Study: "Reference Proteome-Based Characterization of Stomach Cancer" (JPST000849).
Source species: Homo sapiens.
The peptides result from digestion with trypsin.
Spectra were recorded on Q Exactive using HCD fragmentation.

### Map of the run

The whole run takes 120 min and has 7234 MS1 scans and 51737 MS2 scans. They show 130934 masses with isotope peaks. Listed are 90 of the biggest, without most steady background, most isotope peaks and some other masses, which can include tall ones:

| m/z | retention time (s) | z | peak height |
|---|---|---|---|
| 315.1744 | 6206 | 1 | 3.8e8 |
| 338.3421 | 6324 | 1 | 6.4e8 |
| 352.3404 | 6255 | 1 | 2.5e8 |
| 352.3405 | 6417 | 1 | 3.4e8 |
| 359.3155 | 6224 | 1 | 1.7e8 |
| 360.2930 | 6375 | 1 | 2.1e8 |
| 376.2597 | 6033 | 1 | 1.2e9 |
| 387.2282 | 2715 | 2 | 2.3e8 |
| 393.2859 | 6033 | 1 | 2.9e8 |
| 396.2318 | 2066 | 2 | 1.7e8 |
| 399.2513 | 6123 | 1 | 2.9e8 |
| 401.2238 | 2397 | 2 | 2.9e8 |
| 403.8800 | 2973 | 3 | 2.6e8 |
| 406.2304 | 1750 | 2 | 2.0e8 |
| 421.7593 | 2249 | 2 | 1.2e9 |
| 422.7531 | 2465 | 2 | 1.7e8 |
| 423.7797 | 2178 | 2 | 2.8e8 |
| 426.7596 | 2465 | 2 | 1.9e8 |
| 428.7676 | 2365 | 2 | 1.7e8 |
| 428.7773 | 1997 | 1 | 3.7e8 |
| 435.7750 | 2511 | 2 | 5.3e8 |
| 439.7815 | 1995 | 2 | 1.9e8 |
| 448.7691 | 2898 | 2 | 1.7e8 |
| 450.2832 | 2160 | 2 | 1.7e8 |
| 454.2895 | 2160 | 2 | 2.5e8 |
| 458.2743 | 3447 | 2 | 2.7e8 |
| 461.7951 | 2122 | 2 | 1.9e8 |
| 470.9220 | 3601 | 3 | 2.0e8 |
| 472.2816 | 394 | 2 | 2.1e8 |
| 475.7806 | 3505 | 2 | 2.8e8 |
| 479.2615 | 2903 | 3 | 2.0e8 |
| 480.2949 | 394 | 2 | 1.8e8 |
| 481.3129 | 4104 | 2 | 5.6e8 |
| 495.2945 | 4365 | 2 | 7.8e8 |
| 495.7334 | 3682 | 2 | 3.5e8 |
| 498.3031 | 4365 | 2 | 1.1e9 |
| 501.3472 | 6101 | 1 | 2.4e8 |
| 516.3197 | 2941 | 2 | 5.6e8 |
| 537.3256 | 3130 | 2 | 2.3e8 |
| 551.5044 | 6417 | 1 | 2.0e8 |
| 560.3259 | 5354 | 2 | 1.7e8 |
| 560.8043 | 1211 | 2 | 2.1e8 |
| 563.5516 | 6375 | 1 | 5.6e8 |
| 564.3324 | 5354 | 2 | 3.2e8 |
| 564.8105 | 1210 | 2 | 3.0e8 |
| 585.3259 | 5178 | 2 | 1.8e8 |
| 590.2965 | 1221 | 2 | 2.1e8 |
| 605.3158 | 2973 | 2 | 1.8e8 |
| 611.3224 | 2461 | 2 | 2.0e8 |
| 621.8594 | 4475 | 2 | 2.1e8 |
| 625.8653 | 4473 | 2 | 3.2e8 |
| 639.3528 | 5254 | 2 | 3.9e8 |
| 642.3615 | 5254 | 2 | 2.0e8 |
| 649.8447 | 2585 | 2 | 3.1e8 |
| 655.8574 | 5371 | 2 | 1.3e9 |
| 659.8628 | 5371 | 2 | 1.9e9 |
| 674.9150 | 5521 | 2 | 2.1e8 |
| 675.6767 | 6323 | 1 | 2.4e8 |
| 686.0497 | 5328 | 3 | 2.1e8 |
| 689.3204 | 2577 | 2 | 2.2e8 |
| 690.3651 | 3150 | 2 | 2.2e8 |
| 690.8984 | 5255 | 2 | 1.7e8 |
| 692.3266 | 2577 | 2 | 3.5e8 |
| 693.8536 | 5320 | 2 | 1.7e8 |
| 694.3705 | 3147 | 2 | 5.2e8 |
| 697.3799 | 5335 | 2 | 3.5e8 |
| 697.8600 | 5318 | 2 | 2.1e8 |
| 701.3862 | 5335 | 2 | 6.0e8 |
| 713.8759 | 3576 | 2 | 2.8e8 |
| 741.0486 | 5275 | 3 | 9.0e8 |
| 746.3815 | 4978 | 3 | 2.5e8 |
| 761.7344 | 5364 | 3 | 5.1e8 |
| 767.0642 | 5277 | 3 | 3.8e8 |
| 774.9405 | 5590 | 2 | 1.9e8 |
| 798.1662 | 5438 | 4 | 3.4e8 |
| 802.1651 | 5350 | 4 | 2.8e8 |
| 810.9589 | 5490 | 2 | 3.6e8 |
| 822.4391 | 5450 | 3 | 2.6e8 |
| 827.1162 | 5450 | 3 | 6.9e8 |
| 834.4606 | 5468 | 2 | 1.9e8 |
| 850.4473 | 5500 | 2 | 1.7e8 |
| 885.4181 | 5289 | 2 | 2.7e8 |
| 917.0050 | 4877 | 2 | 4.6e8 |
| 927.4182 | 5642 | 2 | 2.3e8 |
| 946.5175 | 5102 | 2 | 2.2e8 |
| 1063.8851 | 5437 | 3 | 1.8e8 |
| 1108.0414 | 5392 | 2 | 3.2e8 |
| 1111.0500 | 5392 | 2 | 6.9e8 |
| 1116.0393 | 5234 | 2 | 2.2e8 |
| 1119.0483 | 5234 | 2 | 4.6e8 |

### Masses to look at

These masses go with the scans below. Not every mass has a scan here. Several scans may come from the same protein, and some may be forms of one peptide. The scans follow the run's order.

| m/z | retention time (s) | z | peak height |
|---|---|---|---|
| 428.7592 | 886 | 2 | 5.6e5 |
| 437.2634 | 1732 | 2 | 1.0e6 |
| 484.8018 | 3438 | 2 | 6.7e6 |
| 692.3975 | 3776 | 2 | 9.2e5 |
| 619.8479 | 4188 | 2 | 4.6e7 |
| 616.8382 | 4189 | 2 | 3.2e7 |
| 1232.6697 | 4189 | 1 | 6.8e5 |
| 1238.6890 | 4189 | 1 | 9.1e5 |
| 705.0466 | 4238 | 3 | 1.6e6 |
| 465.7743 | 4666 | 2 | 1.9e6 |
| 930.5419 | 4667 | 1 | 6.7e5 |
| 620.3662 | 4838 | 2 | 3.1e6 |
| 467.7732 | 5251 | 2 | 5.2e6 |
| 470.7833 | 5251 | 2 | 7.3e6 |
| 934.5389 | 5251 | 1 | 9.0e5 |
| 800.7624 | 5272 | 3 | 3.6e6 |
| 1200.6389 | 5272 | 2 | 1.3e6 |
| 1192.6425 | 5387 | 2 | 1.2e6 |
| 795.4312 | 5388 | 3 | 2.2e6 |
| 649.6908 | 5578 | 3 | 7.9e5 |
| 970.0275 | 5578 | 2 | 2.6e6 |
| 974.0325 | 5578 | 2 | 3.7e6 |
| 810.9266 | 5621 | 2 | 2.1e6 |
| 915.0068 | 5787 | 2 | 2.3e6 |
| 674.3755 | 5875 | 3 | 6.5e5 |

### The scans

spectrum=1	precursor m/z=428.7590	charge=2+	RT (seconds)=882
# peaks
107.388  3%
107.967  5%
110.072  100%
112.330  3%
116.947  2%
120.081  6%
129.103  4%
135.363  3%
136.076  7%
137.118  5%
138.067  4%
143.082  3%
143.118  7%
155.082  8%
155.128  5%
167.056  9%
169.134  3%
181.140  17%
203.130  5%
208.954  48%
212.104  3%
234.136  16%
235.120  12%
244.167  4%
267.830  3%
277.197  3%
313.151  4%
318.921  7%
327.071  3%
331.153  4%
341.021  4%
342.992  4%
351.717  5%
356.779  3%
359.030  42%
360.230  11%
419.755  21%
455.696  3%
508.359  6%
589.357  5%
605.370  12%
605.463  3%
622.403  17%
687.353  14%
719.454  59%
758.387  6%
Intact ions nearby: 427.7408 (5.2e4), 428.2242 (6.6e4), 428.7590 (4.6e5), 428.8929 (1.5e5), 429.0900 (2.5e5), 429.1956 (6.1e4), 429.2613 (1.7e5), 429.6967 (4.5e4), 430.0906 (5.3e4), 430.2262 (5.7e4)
Annotated peaks: 110.07 [Imm-H]; 181.14 [y1]; 212.10 [int(PN)]; 235.12 [b2]; 277.20 [y2-17]; 313.15 [int(PNT)]; 331.15 [b3-18]; 351.72 [y6-17^2]; 360.23 [y6^2]; 419.76 [precursor-18^2]; 508.36 [y4]; 605.37 [y5-17]; 622.40 [y5]; 719.45 [y6]
Leading candidate: HPNTLLR[Label:13C(6)] (prob. 98%)
From: DNA-directed RNA polymerase I subunit RPA1 (POLR1A, O95602)

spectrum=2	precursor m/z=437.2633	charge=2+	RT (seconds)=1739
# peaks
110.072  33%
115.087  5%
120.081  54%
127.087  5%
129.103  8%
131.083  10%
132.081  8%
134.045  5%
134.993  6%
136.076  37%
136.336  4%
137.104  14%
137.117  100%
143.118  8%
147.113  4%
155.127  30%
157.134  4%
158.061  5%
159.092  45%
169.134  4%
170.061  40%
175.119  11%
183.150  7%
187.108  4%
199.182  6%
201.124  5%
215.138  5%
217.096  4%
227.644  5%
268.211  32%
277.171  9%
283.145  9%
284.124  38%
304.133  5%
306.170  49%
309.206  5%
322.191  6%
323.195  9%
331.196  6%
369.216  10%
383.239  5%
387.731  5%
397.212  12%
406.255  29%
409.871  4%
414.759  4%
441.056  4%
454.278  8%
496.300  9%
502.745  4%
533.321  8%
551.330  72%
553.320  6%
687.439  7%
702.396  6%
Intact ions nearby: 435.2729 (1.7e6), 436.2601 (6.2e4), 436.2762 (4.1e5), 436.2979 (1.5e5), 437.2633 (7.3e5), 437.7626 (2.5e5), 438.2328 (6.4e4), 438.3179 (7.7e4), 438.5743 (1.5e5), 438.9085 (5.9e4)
Annotated peaks: 137.12 [y1-18]; 155.13 [y1]; 159.09 [Imm-W]; 227.64 [y4^2]; 268.21 [y2]; 284.12 [int(PAD)]; 306.17 [b2-17]; 323.20 [b2]; 383.24 [y3]; 397.21 [int(PADL)]; 454.28 [y4]; 533.32 [y5-18]; 551.33 [y5]; 687.44 [y6]
Leading candidate: WK[Label:13C(6)15N(2)]PADLK[Label:13C(6)15N(2)] (prob. 99%)
From: 3-hydroxyisobutyryl-CoA hydrolase, mitochondrial (HIBCH, Q6NVY1)

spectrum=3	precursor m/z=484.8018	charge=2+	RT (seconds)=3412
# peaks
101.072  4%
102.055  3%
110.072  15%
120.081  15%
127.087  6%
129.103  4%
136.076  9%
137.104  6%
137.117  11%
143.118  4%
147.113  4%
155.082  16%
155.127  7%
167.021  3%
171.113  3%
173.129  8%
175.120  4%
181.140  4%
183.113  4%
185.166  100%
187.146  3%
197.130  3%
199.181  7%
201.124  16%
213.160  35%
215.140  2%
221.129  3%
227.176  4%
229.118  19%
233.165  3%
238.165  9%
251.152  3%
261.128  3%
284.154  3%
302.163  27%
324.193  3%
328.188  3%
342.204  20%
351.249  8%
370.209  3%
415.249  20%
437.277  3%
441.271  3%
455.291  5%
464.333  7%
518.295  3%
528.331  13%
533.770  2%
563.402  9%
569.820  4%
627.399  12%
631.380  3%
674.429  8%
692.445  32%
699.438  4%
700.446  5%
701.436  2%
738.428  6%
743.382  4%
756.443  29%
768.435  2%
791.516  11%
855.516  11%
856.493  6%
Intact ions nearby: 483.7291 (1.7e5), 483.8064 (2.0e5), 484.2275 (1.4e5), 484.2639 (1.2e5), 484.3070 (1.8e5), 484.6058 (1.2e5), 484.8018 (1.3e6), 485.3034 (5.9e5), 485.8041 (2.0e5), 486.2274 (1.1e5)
Annotated peaks: 102.06 [Imm-E]; 137.12 [y1-18]; 155.13 [y1]; 185.17 [a2]; 199.18 [int(LL-28)]; 201.12 [int(VE-28)]; 213.16 [b2]; 227.18 [int(LL)]; 229.12 [int(VE)]; 238.17 [y2-64]; 261.13 [int(LM[Oxidation])]; 284.15 [y2-18]; 302.16 [y2]; 324.19 [b3-18]; 328.19 [int(VEV)]; 342.20 [b3]; 351.25 [y3-64]; 370.21 [y6-17^2]; 415.25 [y3]; 441.27 [b4]; 464.33 [y4-64]; 528.33 [y4]; 563.40 [y5-64]; 627.40 [y5]; 692.45 [y6-64]; 738.43 [y6-18]; 756.44 [y6]; 791.52 [y7-64]; 855.52 [y7]
Leading candidate: IVEVLLM[Oxidation]K[Label:13C(6)15N(2)] (prob. 99%)
From: RNA-binding motif protein, X chromosome (RBMX, P38159) (or a close relative)

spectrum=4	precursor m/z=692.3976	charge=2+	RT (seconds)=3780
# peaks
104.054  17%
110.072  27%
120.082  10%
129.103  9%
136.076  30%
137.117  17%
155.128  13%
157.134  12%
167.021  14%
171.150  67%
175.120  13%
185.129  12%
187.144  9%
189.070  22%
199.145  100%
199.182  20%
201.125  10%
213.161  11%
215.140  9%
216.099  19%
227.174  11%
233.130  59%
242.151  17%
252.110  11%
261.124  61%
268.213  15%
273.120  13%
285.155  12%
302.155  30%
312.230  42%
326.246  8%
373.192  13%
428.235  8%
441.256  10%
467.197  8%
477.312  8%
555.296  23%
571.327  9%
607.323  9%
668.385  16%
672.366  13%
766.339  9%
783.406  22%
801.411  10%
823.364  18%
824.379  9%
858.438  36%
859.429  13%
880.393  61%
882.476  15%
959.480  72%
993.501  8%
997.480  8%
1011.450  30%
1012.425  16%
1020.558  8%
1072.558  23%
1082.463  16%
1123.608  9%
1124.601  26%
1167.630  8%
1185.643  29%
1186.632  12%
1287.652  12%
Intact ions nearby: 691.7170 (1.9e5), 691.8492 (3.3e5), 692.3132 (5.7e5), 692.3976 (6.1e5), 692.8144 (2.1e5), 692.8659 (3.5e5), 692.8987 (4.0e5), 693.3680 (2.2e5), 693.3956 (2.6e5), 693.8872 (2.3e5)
Annotated peaks: 137.12 [y1-18]; 155.13 [y1]; 171.15 [a2]; 199.15 [b2]; 268.21 [y2]; 312.23 [b3]; 326.25 [int(VLL)]; 571.33 [y5]; 672.37 [y6]; 783.41 [y7-18]; 801.41 [y7]; 858.44 [y8]; 959.48 [y9]; 1072.56 [y10]; 1167.63 [y11-18]; 1185.64 [y11]
Leading candidate: VVLLTGETSTDLK[Label:13C(6)15N(2)] (prob. 99%)
From: U5 small nuclear ribonucleoprotein 200 kDa helicase (SNRNP200, O75643)

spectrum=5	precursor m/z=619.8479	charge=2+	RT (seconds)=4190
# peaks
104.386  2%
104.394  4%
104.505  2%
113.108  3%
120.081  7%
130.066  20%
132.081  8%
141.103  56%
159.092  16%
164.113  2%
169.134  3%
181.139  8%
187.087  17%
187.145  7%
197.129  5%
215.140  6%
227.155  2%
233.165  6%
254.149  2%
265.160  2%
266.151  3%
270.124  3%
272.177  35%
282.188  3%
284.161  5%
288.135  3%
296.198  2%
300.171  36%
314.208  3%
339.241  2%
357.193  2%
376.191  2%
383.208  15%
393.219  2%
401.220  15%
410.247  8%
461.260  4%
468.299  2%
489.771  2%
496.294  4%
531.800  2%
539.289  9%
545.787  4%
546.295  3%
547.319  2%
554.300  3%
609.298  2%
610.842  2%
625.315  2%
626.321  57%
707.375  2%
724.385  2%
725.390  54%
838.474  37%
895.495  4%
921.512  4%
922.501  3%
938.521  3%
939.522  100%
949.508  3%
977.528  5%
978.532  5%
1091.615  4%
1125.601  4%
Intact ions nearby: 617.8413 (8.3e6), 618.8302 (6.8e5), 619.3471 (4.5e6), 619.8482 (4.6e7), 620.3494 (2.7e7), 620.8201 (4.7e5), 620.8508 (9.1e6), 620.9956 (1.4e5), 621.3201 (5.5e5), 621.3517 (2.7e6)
Annotated peaks: 159.09 [Imm-W]; 164.11 [y1-17]; 181.14 [y1]; 187.15 [int(TL-28)]; 197.13 [int(TL-18)]; 215.14 [int(TL)]; 265.16 [y2-17]; 270.12 [int(WT-18)]; 272.18 [a2]; 282.19 [y2]; 288.14 [int(WT)]; 296.20 [int(TLV-18)]; 300.17 [b2]; 314.21 [int(TLV)]; 383.21 [b3-18]; 393.22 [y3-17]; 401.22 [b3]; 410.25 [y3]; 461.26 [y8-18^2]; 496.29 [b4-18]; 539.29 [y4]; 554.30 [y9-18^2]; 609.30 [y5-17]; 610.84 [precursor-18^2]; 626.32 [y5]; 707.38 [y6-18]; 725.39 [y6]; 838.47 [y7]; 921.51 [y8-18]; 922.50 [y8-17]; 939.52 [y8]; 1125.60 [y9]
Leading candidate: LWTLVSEQTR[Label:13C(6)] (prob. 99%)
From: Large ribosomal subunit protein uL15 (RPL27A, P46776)

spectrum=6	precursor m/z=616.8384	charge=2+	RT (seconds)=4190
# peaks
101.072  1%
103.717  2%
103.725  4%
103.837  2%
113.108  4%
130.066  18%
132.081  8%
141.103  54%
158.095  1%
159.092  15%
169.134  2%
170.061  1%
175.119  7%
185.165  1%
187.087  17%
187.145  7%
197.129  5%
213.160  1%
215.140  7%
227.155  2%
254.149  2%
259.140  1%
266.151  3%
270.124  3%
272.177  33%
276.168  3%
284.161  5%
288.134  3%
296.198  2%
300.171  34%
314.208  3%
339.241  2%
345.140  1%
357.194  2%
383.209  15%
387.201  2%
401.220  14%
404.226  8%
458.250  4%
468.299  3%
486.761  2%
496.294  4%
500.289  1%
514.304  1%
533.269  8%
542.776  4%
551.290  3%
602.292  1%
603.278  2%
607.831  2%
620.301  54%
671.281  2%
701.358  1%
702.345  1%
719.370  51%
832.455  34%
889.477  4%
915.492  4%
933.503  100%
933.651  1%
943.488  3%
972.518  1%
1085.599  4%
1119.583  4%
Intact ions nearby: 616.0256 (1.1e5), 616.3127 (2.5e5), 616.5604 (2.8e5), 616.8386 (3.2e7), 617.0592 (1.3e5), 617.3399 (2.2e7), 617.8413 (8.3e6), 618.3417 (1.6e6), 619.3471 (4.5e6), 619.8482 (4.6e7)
Against scan 5, the neutral mass is about 6.02 Da lighter. The peaks in common include that scan's b2 and b3. Moved by the same mass: that scan's y1 to 175.12, y2 to 276.17, y3 to 404.23, y4 to 533.27, y5 to 620.30.
Annotated peaks: 101.07 [Imm-Q]; 158.10 [y1-17]; 159.09 [Imm-W]; 175.12 [y1]; 185.17 [int(LV-28)]; 187.15 [int(TL-28)]; 197.13 [int(TL-18)]; 213.16 [int(LV)]; 215.14 [int(TL)]; 259.14 [y2-17]; 270.12 [int(WT-18)]; 272.18 [a2]; 276.17 [y2]; 288.13 [int(WT)]; 296.20 [int(TLV-18)]; 300.17 [b2]; 314.21 [int(TLV)]; 345.14 [int(SEQ)]; 383.21 [b3-18]; 387.20 [y3-17]; 401.22 [b3]; 404.23 [y3]; 458.25 [y8-18^2]; 496.29 [b4-18]; 500.29 [int(WTLV)]; 514.30 [b4]; 533.27 [y4]; 551.29 [y9-18^2]; 602.29 [y5-18]; 603.28 [y5-17]; 607.83 [precursor-18^2]; 620.30 [y5]; 701.36 [y6-18]; 702.35 [y6-17]; 719.37 [y6]; 832.46 [y7]; 915.49 [y8-18]; 933.50 [y8]; 1119.58 [y9]
Leading candidate: LWTLVSEQTR (prob. 99%)
From: Large ribosomal subunit protein uL15 (RPL27A, P46776)

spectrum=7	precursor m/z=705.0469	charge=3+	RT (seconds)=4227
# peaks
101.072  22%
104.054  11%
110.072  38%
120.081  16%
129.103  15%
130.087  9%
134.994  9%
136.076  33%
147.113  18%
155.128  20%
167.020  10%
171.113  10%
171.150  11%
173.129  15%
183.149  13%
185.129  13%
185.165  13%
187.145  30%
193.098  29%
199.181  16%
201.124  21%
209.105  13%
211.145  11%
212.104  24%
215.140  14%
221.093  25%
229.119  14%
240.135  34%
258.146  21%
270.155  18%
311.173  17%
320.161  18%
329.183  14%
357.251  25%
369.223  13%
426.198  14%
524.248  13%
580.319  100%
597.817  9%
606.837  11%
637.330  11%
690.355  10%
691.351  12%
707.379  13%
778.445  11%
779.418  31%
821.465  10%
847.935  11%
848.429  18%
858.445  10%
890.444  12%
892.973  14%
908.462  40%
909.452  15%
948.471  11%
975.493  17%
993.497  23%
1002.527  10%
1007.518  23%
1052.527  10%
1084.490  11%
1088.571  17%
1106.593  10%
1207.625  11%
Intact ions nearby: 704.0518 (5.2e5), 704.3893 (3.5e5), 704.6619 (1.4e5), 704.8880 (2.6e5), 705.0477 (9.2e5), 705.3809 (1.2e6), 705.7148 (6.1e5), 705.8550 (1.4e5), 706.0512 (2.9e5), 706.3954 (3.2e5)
Annotated peaks: 101.07 [Imm-Q]; 110.07 [Imm-H]; 155.13 [y1]; 171.11 [int(AV)]; 173.13 [int(SL-28)]; 185.13 [int(LA)]; 201.12 [int(SL)]; 209.11 [int(AH)]; 212.10 [int(PN)]; 229.12 [int(VE)]; 240.14 [b3-18]; 258.15 [b3]; 270.16 [y2]; 311.17 [b4-18]; 329.18 [b4]; 369.22 [y3]; 426.20 [int(EAQP)]; 580.32 [y5]; 690.36 [y6-18]; 691.35 [y6-17]; 707.38 [b8]; 779.42 [y7]; 890.44 [y8-18]; 892.97 [y17^2]; 908.46 [y8]; 975.49 [b11-18]; 993.50 [b11]; 1007.52 [y9]; 1088.57 [b12-18]; 1106.59 [b12]; 1207.63 [y11]
Leading candidate: GSLAAVAHAQSLVEAQPNVDK[Label:13C(6)15N(2)] (prob. 99%)
From: 2-oxoglutarate dehydrogenase complex component E1 (OGDH, Q02218)

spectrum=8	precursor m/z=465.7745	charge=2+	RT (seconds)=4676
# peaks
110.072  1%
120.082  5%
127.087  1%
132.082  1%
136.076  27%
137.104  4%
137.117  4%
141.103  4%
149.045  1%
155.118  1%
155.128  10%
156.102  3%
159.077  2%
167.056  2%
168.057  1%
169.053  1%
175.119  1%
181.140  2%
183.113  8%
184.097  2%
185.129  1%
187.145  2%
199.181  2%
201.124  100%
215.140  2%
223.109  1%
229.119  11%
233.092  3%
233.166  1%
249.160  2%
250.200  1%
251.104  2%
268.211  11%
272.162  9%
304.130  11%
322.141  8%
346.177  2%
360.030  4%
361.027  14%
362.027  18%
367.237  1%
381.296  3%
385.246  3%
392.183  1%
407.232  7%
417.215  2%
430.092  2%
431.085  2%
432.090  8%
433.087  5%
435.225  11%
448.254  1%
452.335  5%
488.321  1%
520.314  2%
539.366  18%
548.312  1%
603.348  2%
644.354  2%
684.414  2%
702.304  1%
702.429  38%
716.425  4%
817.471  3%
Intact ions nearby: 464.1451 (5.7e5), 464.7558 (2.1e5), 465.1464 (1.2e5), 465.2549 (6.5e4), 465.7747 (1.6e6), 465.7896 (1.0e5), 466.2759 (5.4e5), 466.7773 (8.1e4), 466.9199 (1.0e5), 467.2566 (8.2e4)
Annotated peaks: 136.08 [Imm-Y]; 137.12 [y1-18]; 155.13 [y1]; 159.08 [int(SA)]; 185.13 [int(AL)]; 201.12 [a2]; 223.11 [int(YS-28)]; 229.12 [b2]; 233.09 [int(YS-18)]; 250.20 [y2-18]; 251.10 [int(YS)]; 268.21 [y2]; 272.16 [int(SAL)]; 304.13 [int(YSA-18)]; 322.14 [int(YSA)]; 381.30 [y3]; 385.25 [int(SALI)]; 392.18 [b3]; 435.23 [int(LYSA)]; 452.34 [y4]; 539.37 [y5]; 684.41 [y6-18]; 702.43 [y6]
Leading candidate: DLYSALIK[Label:13C(6)15N(2)] (prob. 99%)
From: CAAX prenyl protease 1 homolog (ZMPSTE24, O75844)

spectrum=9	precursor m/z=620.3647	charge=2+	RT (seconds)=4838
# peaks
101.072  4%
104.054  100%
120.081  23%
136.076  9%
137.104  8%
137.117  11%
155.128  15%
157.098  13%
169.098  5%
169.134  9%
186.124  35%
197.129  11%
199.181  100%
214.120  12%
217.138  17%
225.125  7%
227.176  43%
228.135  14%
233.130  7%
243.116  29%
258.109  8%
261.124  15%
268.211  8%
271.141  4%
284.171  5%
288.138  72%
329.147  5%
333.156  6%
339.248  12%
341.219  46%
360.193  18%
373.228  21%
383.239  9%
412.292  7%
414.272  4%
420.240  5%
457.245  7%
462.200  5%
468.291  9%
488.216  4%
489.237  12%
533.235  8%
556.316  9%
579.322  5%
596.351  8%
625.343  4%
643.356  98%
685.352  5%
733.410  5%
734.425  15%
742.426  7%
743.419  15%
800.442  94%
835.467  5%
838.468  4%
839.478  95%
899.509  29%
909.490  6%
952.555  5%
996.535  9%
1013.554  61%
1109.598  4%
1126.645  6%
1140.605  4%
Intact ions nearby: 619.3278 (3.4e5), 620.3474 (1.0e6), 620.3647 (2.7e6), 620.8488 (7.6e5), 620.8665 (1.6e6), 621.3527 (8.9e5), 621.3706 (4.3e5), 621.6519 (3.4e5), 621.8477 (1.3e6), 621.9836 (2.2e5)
Annotated peaks: 101.07 [Imm-Q]; 120.08 [Imm-F]; 137.12 [y1-18]; 155.13 [y1]; 199.18 [a2]; 227.18 [b2]; 268.21 [y2]; 271.14 [int(NVG)]; 329.15 [int(QEA)]; 333.16 [int(GFQ)]; 339.25 [y3]; 341.22 [b3]; 462.20 [int(GFQE)]; 468.29 [y4]; 579.32 [y5-17]; 596.35 [y5]; 743.42 [y6]; 800.44 [y7]; 899.51 [y8]; 996.54 [y9-17]; 1013.55 [y9]; 1126.65 [y10]
Leading candidate: LLNVGFQEALK[Label:13C(6)15N(2)] (prob. 99%)
From: Beta-1,4-galactosyltransferase 1 (B4GALT1, P15291)

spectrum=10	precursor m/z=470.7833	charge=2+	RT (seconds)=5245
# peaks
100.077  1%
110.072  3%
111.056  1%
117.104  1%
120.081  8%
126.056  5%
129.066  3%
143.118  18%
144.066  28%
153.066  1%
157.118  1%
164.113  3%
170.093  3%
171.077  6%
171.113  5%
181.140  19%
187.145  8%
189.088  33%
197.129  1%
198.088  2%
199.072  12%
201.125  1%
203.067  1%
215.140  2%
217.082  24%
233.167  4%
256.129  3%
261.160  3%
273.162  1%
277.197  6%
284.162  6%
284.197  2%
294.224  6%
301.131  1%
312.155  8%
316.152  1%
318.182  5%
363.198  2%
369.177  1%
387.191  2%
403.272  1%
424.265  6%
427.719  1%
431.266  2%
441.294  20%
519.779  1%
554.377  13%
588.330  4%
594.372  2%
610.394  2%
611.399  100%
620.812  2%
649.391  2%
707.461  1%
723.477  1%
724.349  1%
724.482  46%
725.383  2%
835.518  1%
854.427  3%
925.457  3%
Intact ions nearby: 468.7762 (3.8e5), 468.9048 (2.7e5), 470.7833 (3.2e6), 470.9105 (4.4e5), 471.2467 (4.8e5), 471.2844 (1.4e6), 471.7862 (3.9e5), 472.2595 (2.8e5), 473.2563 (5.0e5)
Annotated peaks: 120.08 [Imm-F]; 143.12 [int(LG-28)]; 164.11 [y1-17]; 171.11 [int(LG)]; 181.14 [y1]; 187.15 [int(TL-28)]; 189.09 [a2]; 197.13 [int(TL-18)]; 199.07 [b2-18]; 215.14 [int(TL)]; 217.08 [b2]; 233.17 [int(LF-28)]; 261.16 [int(LF)]; 277.20 [y2-17]; 284.20 [int(LGL)]; 294.22 [y2]; 312.16 [b3-18]; 318.18 [int(GLF)]; 369.18 [b4-18]; 387.19 [b4]; 424.27 [y3-17]; 431.27 [int(LGLF)]; 441.29 [y3]; 554.38 [y4]; 594.37 [y5-17]; 611.40 [y5]; 707.46 [y6-17]; 724.48 [y6]
Leading candidate: DTLGLFLR[Label:13C(6)] (prob. 99%)
From: U5 small nuclear ribonucleoprotein 200 kDa helicase (SNRNP200, O75643)

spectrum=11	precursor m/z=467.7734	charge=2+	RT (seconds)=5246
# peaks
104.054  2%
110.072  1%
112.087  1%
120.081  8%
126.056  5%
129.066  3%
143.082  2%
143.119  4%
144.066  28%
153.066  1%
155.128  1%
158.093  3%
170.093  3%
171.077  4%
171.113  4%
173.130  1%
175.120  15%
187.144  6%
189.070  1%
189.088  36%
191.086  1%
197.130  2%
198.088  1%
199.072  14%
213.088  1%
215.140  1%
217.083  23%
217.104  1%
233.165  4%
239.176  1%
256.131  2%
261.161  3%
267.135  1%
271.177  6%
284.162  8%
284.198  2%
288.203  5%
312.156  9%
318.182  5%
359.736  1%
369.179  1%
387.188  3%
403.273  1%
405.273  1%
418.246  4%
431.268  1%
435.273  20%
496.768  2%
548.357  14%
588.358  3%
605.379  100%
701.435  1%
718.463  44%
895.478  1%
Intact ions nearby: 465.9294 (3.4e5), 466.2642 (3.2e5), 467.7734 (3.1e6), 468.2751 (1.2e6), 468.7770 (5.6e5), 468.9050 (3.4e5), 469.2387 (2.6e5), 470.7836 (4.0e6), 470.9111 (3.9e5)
Against scan 10, this peptide measures about 6.02 Da lighter. Recurring here: scan 10's b2 and b4. Shifted by that mass: that scan's y1 to 175.12, y2 to 288.20, y3 to 435.27, y4 to 548.36, y5 to 605.38.
Annotated peaks: 112.09 [Imm-R-17]; 120.08 [Imm-F]; 143.12 [int(LG-28)]; 158.09 [y1-17]; 171.11 [int(LG)]; 175.12 [y1]; 187.14 [int(TL-28)]; 189.09 [a2]; 197.13 [int(TL-18)]; 199.07 [b2-18]; 215.14 [int(TL)]; 217.08 [b2]; 233.17 [int(LF-28)]; 261.16 [int(LF)]; 271.18 [y2-17]; 284.20 [int(LGL)]; 288.20 [y2]; 312.16 [b3-18]; 318.18 [int(GLF)]; 359.74 [y6^2]; 369.18 [b4-18]; 387.19 [b4]; 418.25 [y3-17]; 431.27 [int(LGLF)]; 435.27 [y3]; 548.36 [y4]; 588.36 [y5-17]; 605.38 [y5]; 701.44 [y6-17]; 718.46 [y6]
Leading candidate: DTLGLFLR (prob. 99%)
From: U5 small nuclear ribonucleoprotein 200 kDa helicase (SNRNP200, O75643)

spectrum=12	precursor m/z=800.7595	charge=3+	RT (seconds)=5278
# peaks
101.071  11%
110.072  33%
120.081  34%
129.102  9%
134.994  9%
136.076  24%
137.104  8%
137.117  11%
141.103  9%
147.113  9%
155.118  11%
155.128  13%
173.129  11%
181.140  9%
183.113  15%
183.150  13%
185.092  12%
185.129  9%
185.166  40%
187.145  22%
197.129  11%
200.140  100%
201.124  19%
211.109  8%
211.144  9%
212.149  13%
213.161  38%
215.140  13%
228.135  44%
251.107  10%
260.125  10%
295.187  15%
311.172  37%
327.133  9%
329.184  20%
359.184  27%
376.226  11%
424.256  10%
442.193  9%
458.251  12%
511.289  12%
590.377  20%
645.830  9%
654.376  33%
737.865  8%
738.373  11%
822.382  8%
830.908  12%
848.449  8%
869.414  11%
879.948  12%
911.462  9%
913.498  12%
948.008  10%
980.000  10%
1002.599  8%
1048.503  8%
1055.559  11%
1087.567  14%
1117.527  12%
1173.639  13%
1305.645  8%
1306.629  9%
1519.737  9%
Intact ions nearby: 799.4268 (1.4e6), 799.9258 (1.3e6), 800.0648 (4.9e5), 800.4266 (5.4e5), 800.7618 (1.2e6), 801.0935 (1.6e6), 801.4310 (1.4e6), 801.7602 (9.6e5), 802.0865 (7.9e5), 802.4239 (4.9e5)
Annotated peaks: 110.07 [Imm-H]; 137.12 [y1-18]; 155.13 [y1]; 173.13 [int(LS-28)]; 183.11 [int(LS-18)]; 185.09 [int(PS)]; 185.17 [int(LV-28)]; 187.15 [int(IT-28)]; 197.13 [int(PV)]; 200.14 [a2]; 201.12 [int(LS)]; 211.11 [b2-17]; 212.15 [y2]; 213.16 [int(LV)]; 215.14 [int(IT)]; 228.14 [b2]; 295.19 [y3-64]; 311.17 [b3-18]; 329.18 [b3]; 359.18 [y3]; 424.26 [b4-18]; 458.25 [y4]; 511.29 [b5-18]; 590.38 [y6-64]; 645.83 [y12^2]; 654.38 [y6]; 737.87 [y14^2]; 738.37 [y14^2+i]; 879.95 [y17^2]; 911.46 [y9]; 948.01 [y19-64^2]; 980.00 [y19^2]
Leading candidate: NITLSLVANPSHLEAADPVVM[Oxidation]GK[Label:13C(6)15N(2)] (prob. 90%)
From: 2-oxoglutarate dehydrogenase complex component E1 (OGDH, Q02218)

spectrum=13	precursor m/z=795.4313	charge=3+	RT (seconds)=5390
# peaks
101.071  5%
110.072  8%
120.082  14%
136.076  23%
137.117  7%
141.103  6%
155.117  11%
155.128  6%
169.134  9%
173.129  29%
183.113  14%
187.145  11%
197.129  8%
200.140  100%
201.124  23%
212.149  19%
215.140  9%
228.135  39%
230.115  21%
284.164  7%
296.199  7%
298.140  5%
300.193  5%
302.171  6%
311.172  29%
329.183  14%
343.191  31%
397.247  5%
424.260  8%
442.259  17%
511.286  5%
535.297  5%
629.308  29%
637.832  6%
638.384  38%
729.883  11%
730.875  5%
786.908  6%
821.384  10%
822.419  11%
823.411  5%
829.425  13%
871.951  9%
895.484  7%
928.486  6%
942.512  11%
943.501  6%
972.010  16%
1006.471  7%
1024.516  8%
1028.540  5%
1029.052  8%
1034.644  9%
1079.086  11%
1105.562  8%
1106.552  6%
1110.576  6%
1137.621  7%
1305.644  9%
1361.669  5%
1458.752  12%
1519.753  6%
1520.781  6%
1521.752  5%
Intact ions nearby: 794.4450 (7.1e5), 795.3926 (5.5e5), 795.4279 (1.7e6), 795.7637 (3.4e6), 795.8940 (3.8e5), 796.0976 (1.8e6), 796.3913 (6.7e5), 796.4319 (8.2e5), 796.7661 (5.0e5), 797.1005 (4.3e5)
Compared with scan 12, the neutral mass is about 15.98 Da lighter. Shared peaks include that scan's b2, b3, y1 and y2. Shifted by that mass, divided by the ion's charge: scan 12's y3 to 343.19, y6 to 638.38, y9 to 895.48, y12^2 to 637.83, y14^2 to 729.88.
Annotated peaks: 110.07 [Imm-H]; 137.12 [y1-18]; 155.13 [y1]; 169.13 [int(PV-28)]; 173.13 [int(LS-28)]; 183.11 [int(LS-18)]; 187.15 [int(IT-28)]; 197.13 [int(PV)]; 200.14 [a2]; 201.12 [int(LS)]; 212.15 [y2]; 215.14 [int(IT)]; 228.14 [b2]; 284.16 [int(TLS-18)]; 296.20 [int(PVV)]; 300.19 [int(SLV)]; 302.17 [int(TLS)]; 311.17 [b3-18]; 329.18 [b3]; 343.19 [y3]; 424.26 [b4-18]; 442.26 [b4]; 511.29 [b5-18]; 637.83 [y12^2]; 638.38 [y6]; 729.88 [y14^2]; 786.91 [y15^2]; 822.42 [y16^2]; 871.95 [y17^2]; 895.48 [y9]; 928.49 [y18^2]; 972.01 [b19^2]; 1024.52 [y10]; 1028.54 [y20^2]; 1079.09 [y21^2]; 1137.62 [y11]; 1458.75 [y14]
Leading candidate: NITLSLVANPSHLEAADPVVMGK[Label:13C(6)15N(2)] (prob. 99%)
From: 2-oxoglutarate dehydrogenase complex component E1 (OGDH, Q02218)

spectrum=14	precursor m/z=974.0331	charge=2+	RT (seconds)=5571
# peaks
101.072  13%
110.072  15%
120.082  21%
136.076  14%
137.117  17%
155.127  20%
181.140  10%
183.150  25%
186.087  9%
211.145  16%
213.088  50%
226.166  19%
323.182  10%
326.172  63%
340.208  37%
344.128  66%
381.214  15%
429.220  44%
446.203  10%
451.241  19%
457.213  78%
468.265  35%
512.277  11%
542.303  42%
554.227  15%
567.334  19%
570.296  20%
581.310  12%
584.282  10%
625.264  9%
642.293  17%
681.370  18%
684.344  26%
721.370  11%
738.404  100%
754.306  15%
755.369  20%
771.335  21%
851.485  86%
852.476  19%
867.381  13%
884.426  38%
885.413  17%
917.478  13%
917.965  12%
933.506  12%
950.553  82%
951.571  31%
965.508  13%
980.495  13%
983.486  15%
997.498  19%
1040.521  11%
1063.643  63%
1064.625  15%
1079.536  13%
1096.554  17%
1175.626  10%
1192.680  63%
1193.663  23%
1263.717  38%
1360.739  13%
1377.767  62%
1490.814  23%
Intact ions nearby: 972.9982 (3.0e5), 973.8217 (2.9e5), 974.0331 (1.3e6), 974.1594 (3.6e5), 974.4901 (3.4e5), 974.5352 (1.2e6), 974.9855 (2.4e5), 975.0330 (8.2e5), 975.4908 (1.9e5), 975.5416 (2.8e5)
Annotated peaks: 101.07 [Imm-Q]; 137.12 [y1-18]; 155.13 [y1]; 183.15 [a2]; 186.09 [int(NA)]; 211.15 [b2]; 213.09 [int(PD)]; 226.17 [y2]; 323.18 [y3-17]; 326.17 [b3]; 340.21 [y3]; 344.13 [int(PDM)]; 429.22 [a4]; 451.24 [y4-17]; 457.21 [b4]; 468.27 [y4]; 542.30 [a5]; 567.33 [y5]; 570.30 [b5]; 642.29 [int(PDMLNA)]; 681.37 [y6]; 684.34 [b6]; 721.37 [y7-17]; 738.40 [y7]; 755.37 [b7]; 851.49 [y8]; 867.38 [b8-17]; 884.43 [b8]; 917.48 [y17^2]; 933.51 [y9-17]; 950.55 [y9]; 965.51 [precursor-17^2]; 980.50 [b9-17]; 997.50 [b9]; 1063.64 [y10]; 1079.54 [b10-17]; 1096.55 [b10]; 1192.68 [y11]; 1263.72 [y12]; 1360.74 [y13-17]; 1377.77 [y13]; 1490.81 [y14]
Leading candidate: LPDMLNAEIVLGNVQNAK[Label:13C(6)15N(2)] (prob. 99%)
From: U5 small nuclear ribonucleoprotein 200 kDa helicase (SNRNP200, O75643)

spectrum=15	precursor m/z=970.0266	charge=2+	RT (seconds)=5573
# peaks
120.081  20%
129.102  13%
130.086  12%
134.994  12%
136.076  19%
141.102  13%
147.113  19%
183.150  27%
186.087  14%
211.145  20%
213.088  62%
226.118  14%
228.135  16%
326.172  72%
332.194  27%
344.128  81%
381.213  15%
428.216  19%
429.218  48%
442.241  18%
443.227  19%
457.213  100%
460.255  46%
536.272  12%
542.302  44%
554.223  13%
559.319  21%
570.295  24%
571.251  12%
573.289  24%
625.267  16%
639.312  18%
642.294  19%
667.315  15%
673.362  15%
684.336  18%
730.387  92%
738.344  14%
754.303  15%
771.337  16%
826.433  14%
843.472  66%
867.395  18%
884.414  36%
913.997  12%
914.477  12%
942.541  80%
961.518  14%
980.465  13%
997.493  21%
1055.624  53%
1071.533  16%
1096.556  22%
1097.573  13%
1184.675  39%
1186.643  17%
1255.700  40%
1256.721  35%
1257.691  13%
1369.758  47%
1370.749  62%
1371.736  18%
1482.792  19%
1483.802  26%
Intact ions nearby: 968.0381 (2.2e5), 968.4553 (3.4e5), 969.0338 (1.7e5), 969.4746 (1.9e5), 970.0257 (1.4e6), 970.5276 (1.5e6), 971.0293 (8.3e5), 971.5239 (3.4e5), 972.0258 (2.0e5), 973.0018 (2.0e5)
Against scan 14, the neutral mass is about 8.01 Da lighter. Recurring here: scan 14's b2, b3, b4, b5, b6, b8, b9 and b10. Moved by the same mass: scan 14's y1 to 147.11, y3 to 332.19, y4 to 460.26, y5 to 559.32, y6 to 673.36.
Annotated peaks: 129.10 [y1-18]; 130.09 [y1-17]; 147.11 [y1]; 183.15 [a2]; 186.09 [int(NA)]; 211.15 [b2]; 213.09 [int(PD)]; 228.14 [int(LN)]; 326.17 [b3]; 332.19 [y3]; 344.13 [int(PDM)]; 428.22 [int(LNAE)]; 429.22 [a4]; 442.24 [y4-18]; 443.23 [y4-17]; 457.21 [b4]; 460.26 [y4]; 542.30 [y5-17]; 559.32 [y5]; 570.30 [b5]; 642.29 [int(PDMLNA)]; 667.32 [b6-17]; 673.36 [y6]; 684.34 [b6]; 730.39 [y7]; 738.34 [b7-17]; 826.43 [y8-17]; 843.47 [y8]; 867.40 [b8-17]; 884.41 [b8]; 942.54 [y9]; 961.52 [precursor-17^2]; 980.47 [b9-17]; 997.49 [b9]; 1055.62 [y10]; 1096.56 [b10]; 1184.68 [y11]; 1255.70 [y12]; 1369.76 [y13]; 1370.75 [y13+i]
Leading candidate: LPDMLNAEIVLGNVQNAK (prob. 99%)
From: U5 small nuclear ribonucleoprotein 200 kDa helicase (SNRNP200, O75643)

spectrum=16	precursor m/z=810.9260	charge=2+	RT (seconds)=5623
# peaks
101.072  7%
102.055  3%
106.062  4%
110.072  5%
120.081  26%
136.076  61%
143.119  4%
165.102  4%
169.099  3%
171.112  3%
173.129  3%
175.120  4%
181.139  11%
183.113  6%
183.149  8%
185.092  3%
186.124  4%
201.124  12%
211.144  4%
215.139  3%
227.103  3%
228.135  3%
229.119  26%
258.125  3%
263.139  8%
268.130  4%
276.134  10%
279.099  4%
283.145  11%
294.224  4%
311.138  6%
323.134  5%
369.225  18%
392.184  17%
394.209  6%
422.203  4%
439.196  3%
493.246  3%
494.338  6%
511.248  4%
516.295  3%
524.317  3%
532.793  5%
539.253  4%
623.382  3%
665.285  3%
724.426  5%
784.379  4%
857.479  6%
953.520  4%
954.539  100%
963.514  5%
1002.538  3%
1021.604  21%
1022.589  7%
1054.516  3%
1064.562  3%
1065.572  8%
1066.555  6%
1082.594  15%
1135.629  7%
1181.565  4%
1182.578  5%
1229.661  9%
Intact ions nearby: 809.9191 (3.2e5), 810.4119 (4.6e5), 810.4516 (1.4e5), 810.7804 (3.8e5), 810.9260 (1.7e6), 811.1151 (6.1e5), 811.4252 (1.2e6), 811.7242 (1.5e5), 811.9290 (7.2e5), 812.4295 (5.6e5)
Annotated peaks: 101.07 [Imm-Q]; 102.06 [Imm-E]; 120.08 [Imm-F]; 136.08 [Imm-Y]; 181.14 [y1]; 185.09 [int(PS)]; 201.12 [a2]; 229.12 [b2]; 276.13 [int(FQ)]; 279.10 [int(DY)]; 283.15 [int(YF-28)]; 294.22 [y2]; 311.14 [int(YF)]; 392.18 [b3]; 439.20 [int(YFQ)]; 494.34 [y4]; 532.79 [y9-18^2]; 539.25 [b4]; 623.38 [y5]; 857.48 [y7]; 954.54 [y8]; 1065.57 [y9-17]; 1082.59 [y9]; 1229.66 [y10]
Leading candidate: LDYFQPSFESLIR[Label:13C(6)] (prob. 99%)
From: Bridging integrator 3 (BIN3, Q9NQY0)

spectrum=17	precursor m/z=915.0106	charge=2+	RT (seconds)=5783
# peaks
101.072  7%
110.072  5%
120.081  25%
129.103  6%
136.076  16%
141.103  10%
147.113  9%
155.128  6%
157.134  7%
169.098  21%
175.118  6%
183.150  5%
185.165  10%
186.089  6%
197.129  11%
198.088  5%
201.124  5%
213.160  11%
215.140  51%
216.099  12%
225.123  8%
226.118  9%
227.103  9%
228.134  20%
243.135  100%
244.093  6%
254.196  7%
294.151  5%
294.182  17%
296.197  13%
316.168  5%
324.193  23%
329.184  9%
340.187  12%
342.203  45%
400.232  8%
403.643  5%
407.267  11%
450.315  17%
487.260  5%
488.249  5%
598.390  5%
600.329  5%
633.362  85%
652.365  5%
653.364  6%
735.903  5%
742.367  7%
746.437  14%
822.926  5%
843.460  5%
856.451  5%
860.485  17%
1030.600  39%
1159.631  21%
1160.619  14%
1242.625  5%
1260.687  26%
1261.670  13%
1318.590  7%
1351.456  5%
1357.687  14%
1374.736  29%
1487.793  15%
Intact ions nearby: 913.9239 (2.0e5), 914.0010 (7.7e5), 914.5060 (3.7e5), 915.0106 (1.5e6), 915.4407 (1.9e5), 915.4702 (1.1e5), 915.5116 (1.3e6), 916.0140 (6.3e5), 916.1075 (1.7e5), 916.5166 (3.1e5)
Annotated peaks: 120.08 [Imm-F]; 129.10 [y1-18]; 147.11 [y1]; 185.17 [int(LV-28)]; 198.09 [int(NT-18)]; 213.16 [int(LV)]; 215.14 [a2]; 216.10 [int(NT)]; 225.12 [b2-18]; 227.10 [int(PE)]; 228.13 [int(LN)]; 243.14 [b2]; 294.18 [y2]; 324.19 [b3-18]; 329.18 [int(LNT)]; 340.19 [int(LPE)]; 342.20 [b3]; 407.27 [y3]; 487.26 [int(PELF)]; 633.36 [y5]; 652.37 [b6-18]; 735.90 [y13-17^2]; 746.44 [y6]; 843.46 [y7-17]; 856.45 [b8]; 860.49 [y7]; 1030.60 [y9]; 1159.63 [y10]; 1260.69 [y11]; 1357.69 [y12-17]; 1374.74 [y12]; 1487.79 [y13]
Leading candidate: ELVLNTEGINLPELFK (prob. 99%)
From: DNA-directed RNA polymerase I subunit RPA1 (POLR1A, O95602)

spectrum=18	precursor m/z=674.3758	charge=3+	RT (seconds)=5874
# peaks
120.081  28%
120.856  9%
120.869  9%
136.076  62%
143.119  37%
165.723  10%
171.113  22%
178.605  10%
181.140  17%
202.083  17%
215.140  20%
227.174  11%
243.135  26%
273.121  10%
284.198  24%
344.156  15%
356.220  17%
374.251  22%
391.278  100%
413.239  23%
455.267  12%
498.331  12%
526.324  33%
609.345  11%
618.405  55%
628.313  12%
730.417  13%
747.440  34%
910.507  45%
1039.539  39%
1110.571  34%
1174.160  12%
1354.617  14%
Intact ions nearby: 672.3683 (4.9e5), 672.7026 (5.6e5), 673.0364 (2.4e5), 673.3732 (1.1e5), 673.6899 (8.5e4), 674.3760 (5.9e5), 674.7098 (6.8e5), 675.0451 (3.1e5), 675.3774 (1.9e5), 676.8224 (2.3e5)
Annotated peaks: 136.08 [Imm-Y]; 143.12 [a2]; 171.11 [b2]; 181.14 [y1]; 202.08 [int(SN)]; 215.14 [int(IE-28)]; 227.17 [int(LI)]; 243.14 [int(IE)]; 273.12 [int(SNA)]; 284.20 [b3]; 344.16 [int(SNAA)]; 356.22 [int(LIE)]; 374.25 [y3-17]; 391.28 [y3]; 413.24 [b4]; 498.33 [a5]; 526.32 [b5]; 618.41 [y5]; 730.42 [y6-17]; 747.44 [y6]; 910.51 [y7]; 1039.54 [y8]; 1110.57 [y9]
Leading candidate: GLIEIISNAAEYENIPIR[Label:13C(6)] (prob. 99%)
From: U5 small nuclear ribonucleoprotein 200 kDa helicase (SNRNP200, O75643)

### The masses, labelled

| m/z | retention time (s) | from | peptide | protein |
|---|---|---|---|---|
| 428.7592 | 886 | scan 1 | HPNTLLR[Label:13C(6)] | POLR1A |
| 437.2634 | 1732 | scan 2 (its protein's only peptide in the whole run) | WK[Label:13C(6)15N(2)]PADLK[Label:13C(6)15N(2)] | HIBCH (rests on one peptide) |
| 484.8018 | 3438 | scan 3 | IVEVLLM[Oxidation]K[Label:13C(6)15N(2)] | RBMX (or a close relative) |
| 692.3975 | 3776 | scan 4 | VVLLTGETSTDLK[Label:13C(6)15N(2)] | SNRNP200 |
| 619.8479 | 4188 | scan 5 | LWTLVSEQTR[Label:13C(6)] | RPL27A |
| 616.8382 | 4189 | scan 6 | LWTLVSEQTR | RPL27A |
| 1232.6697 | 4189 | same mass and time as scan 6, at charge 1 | LWTLVSEQTR | RPL27A |
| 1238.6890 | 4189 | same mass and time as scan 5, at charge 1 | LWTLVSEQTR[Label:13C(6)] | RPL27A |
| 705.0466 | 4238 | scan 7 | GSLAAVAHAQSLVEAQPNVDK[Label:13C(6)15N(2)] | OGDH |
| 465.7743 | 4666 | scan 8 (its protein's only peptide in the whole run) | DLYSALIK[Label:13C(6)15N(2)] | ZMPSTE24 (rests on one peptide) |
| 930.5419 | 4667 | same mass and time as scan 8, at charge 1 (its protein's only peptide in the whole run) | DLYSALIK[Label:13C(6)15N(2)] | ZMPSTE24 (rests on one peptide) |
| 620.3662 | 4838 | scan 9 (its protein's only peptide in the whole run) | LLNVGFQEALK[Label:13C(6)15N(2)] | B4GALT1 (rests on one peptide) |
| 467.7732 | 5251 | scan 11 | DTLGLFLR | SNRNP200 |
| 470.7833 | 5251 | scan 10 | DTLGLFLR[Label:13C(6)] | SNRNP200 |
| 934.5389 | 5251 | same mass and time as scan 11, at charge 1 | DTLGLFLR | SNRNP200 |
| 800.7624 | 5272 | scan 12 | NITLSLVANPSHLEAADPVVM[Oxidation]GK[Label:13C(6)15N(2)] | OGDH |
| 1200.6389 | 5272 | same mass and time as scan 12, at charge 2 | NITLSLVANPSHLEAADPVVM[Oxidation]GK[Label:13C(6)15N(2)] | OGDH |
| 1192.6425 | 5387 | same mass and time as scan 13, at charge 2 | NITLSLVANPSHLEAADPVVMGK[Label:13C(6)15N(2)] | OGDH |
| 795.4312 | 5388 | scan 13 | NITLSLVANPSHLEAADPVVMGK[Label:13C(6)15N(2)] | OGDH |
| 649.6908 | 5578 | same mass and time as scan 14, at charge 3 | LPDMLNAEIVLGNVQNAK[Label:13C(6)15N(2)] | SNRNP200 |
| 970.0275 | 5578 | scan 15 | LPDMLNAEIVLGNVQNAK | SNRNP200 |
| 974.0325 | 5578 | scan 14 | LPDMLNAEIVLGNVQNAK[Label:13C(6)15N(2)] | SNRNP200 |
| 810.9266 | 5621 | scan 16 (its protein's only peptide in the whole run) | LDYFQPSFESLIR[Label:13C(6)] | BIN3 (rests on one peptide) |
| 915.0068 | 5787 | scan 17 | ELVLNTEGINLPELFK | POLR1A |
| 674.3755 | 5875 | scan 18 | GLIEIISNAAEYENIPIR[Label:13C(6)] | SNRNP200 |

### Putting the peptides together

- Scans 1 and 17: 2 peptides of DNA-directed RNA polymerase I subunit RPA1 (POLR1A, O95602). These scans cover residues 1079-1085 and 1575-1590 of its 1720 residues.
- Scans 4, 10, 11, 14, 15 and 18: 4 peptides of U5 small nuclear ribonucleoprotein 200 kDa helicase (SNRNP200, O75643). These scans cover residues 746-753, 897-914, 1405-1417 and 1844-1861 of its 2136 residues.
- Scans 7, 12 and 13: 2 peptides of 2-oxoglutarate dehydrogenase complex component E1 (OGDH, Q02218). These scans cover residues 102-122 and 365-387 of its 1023 residues.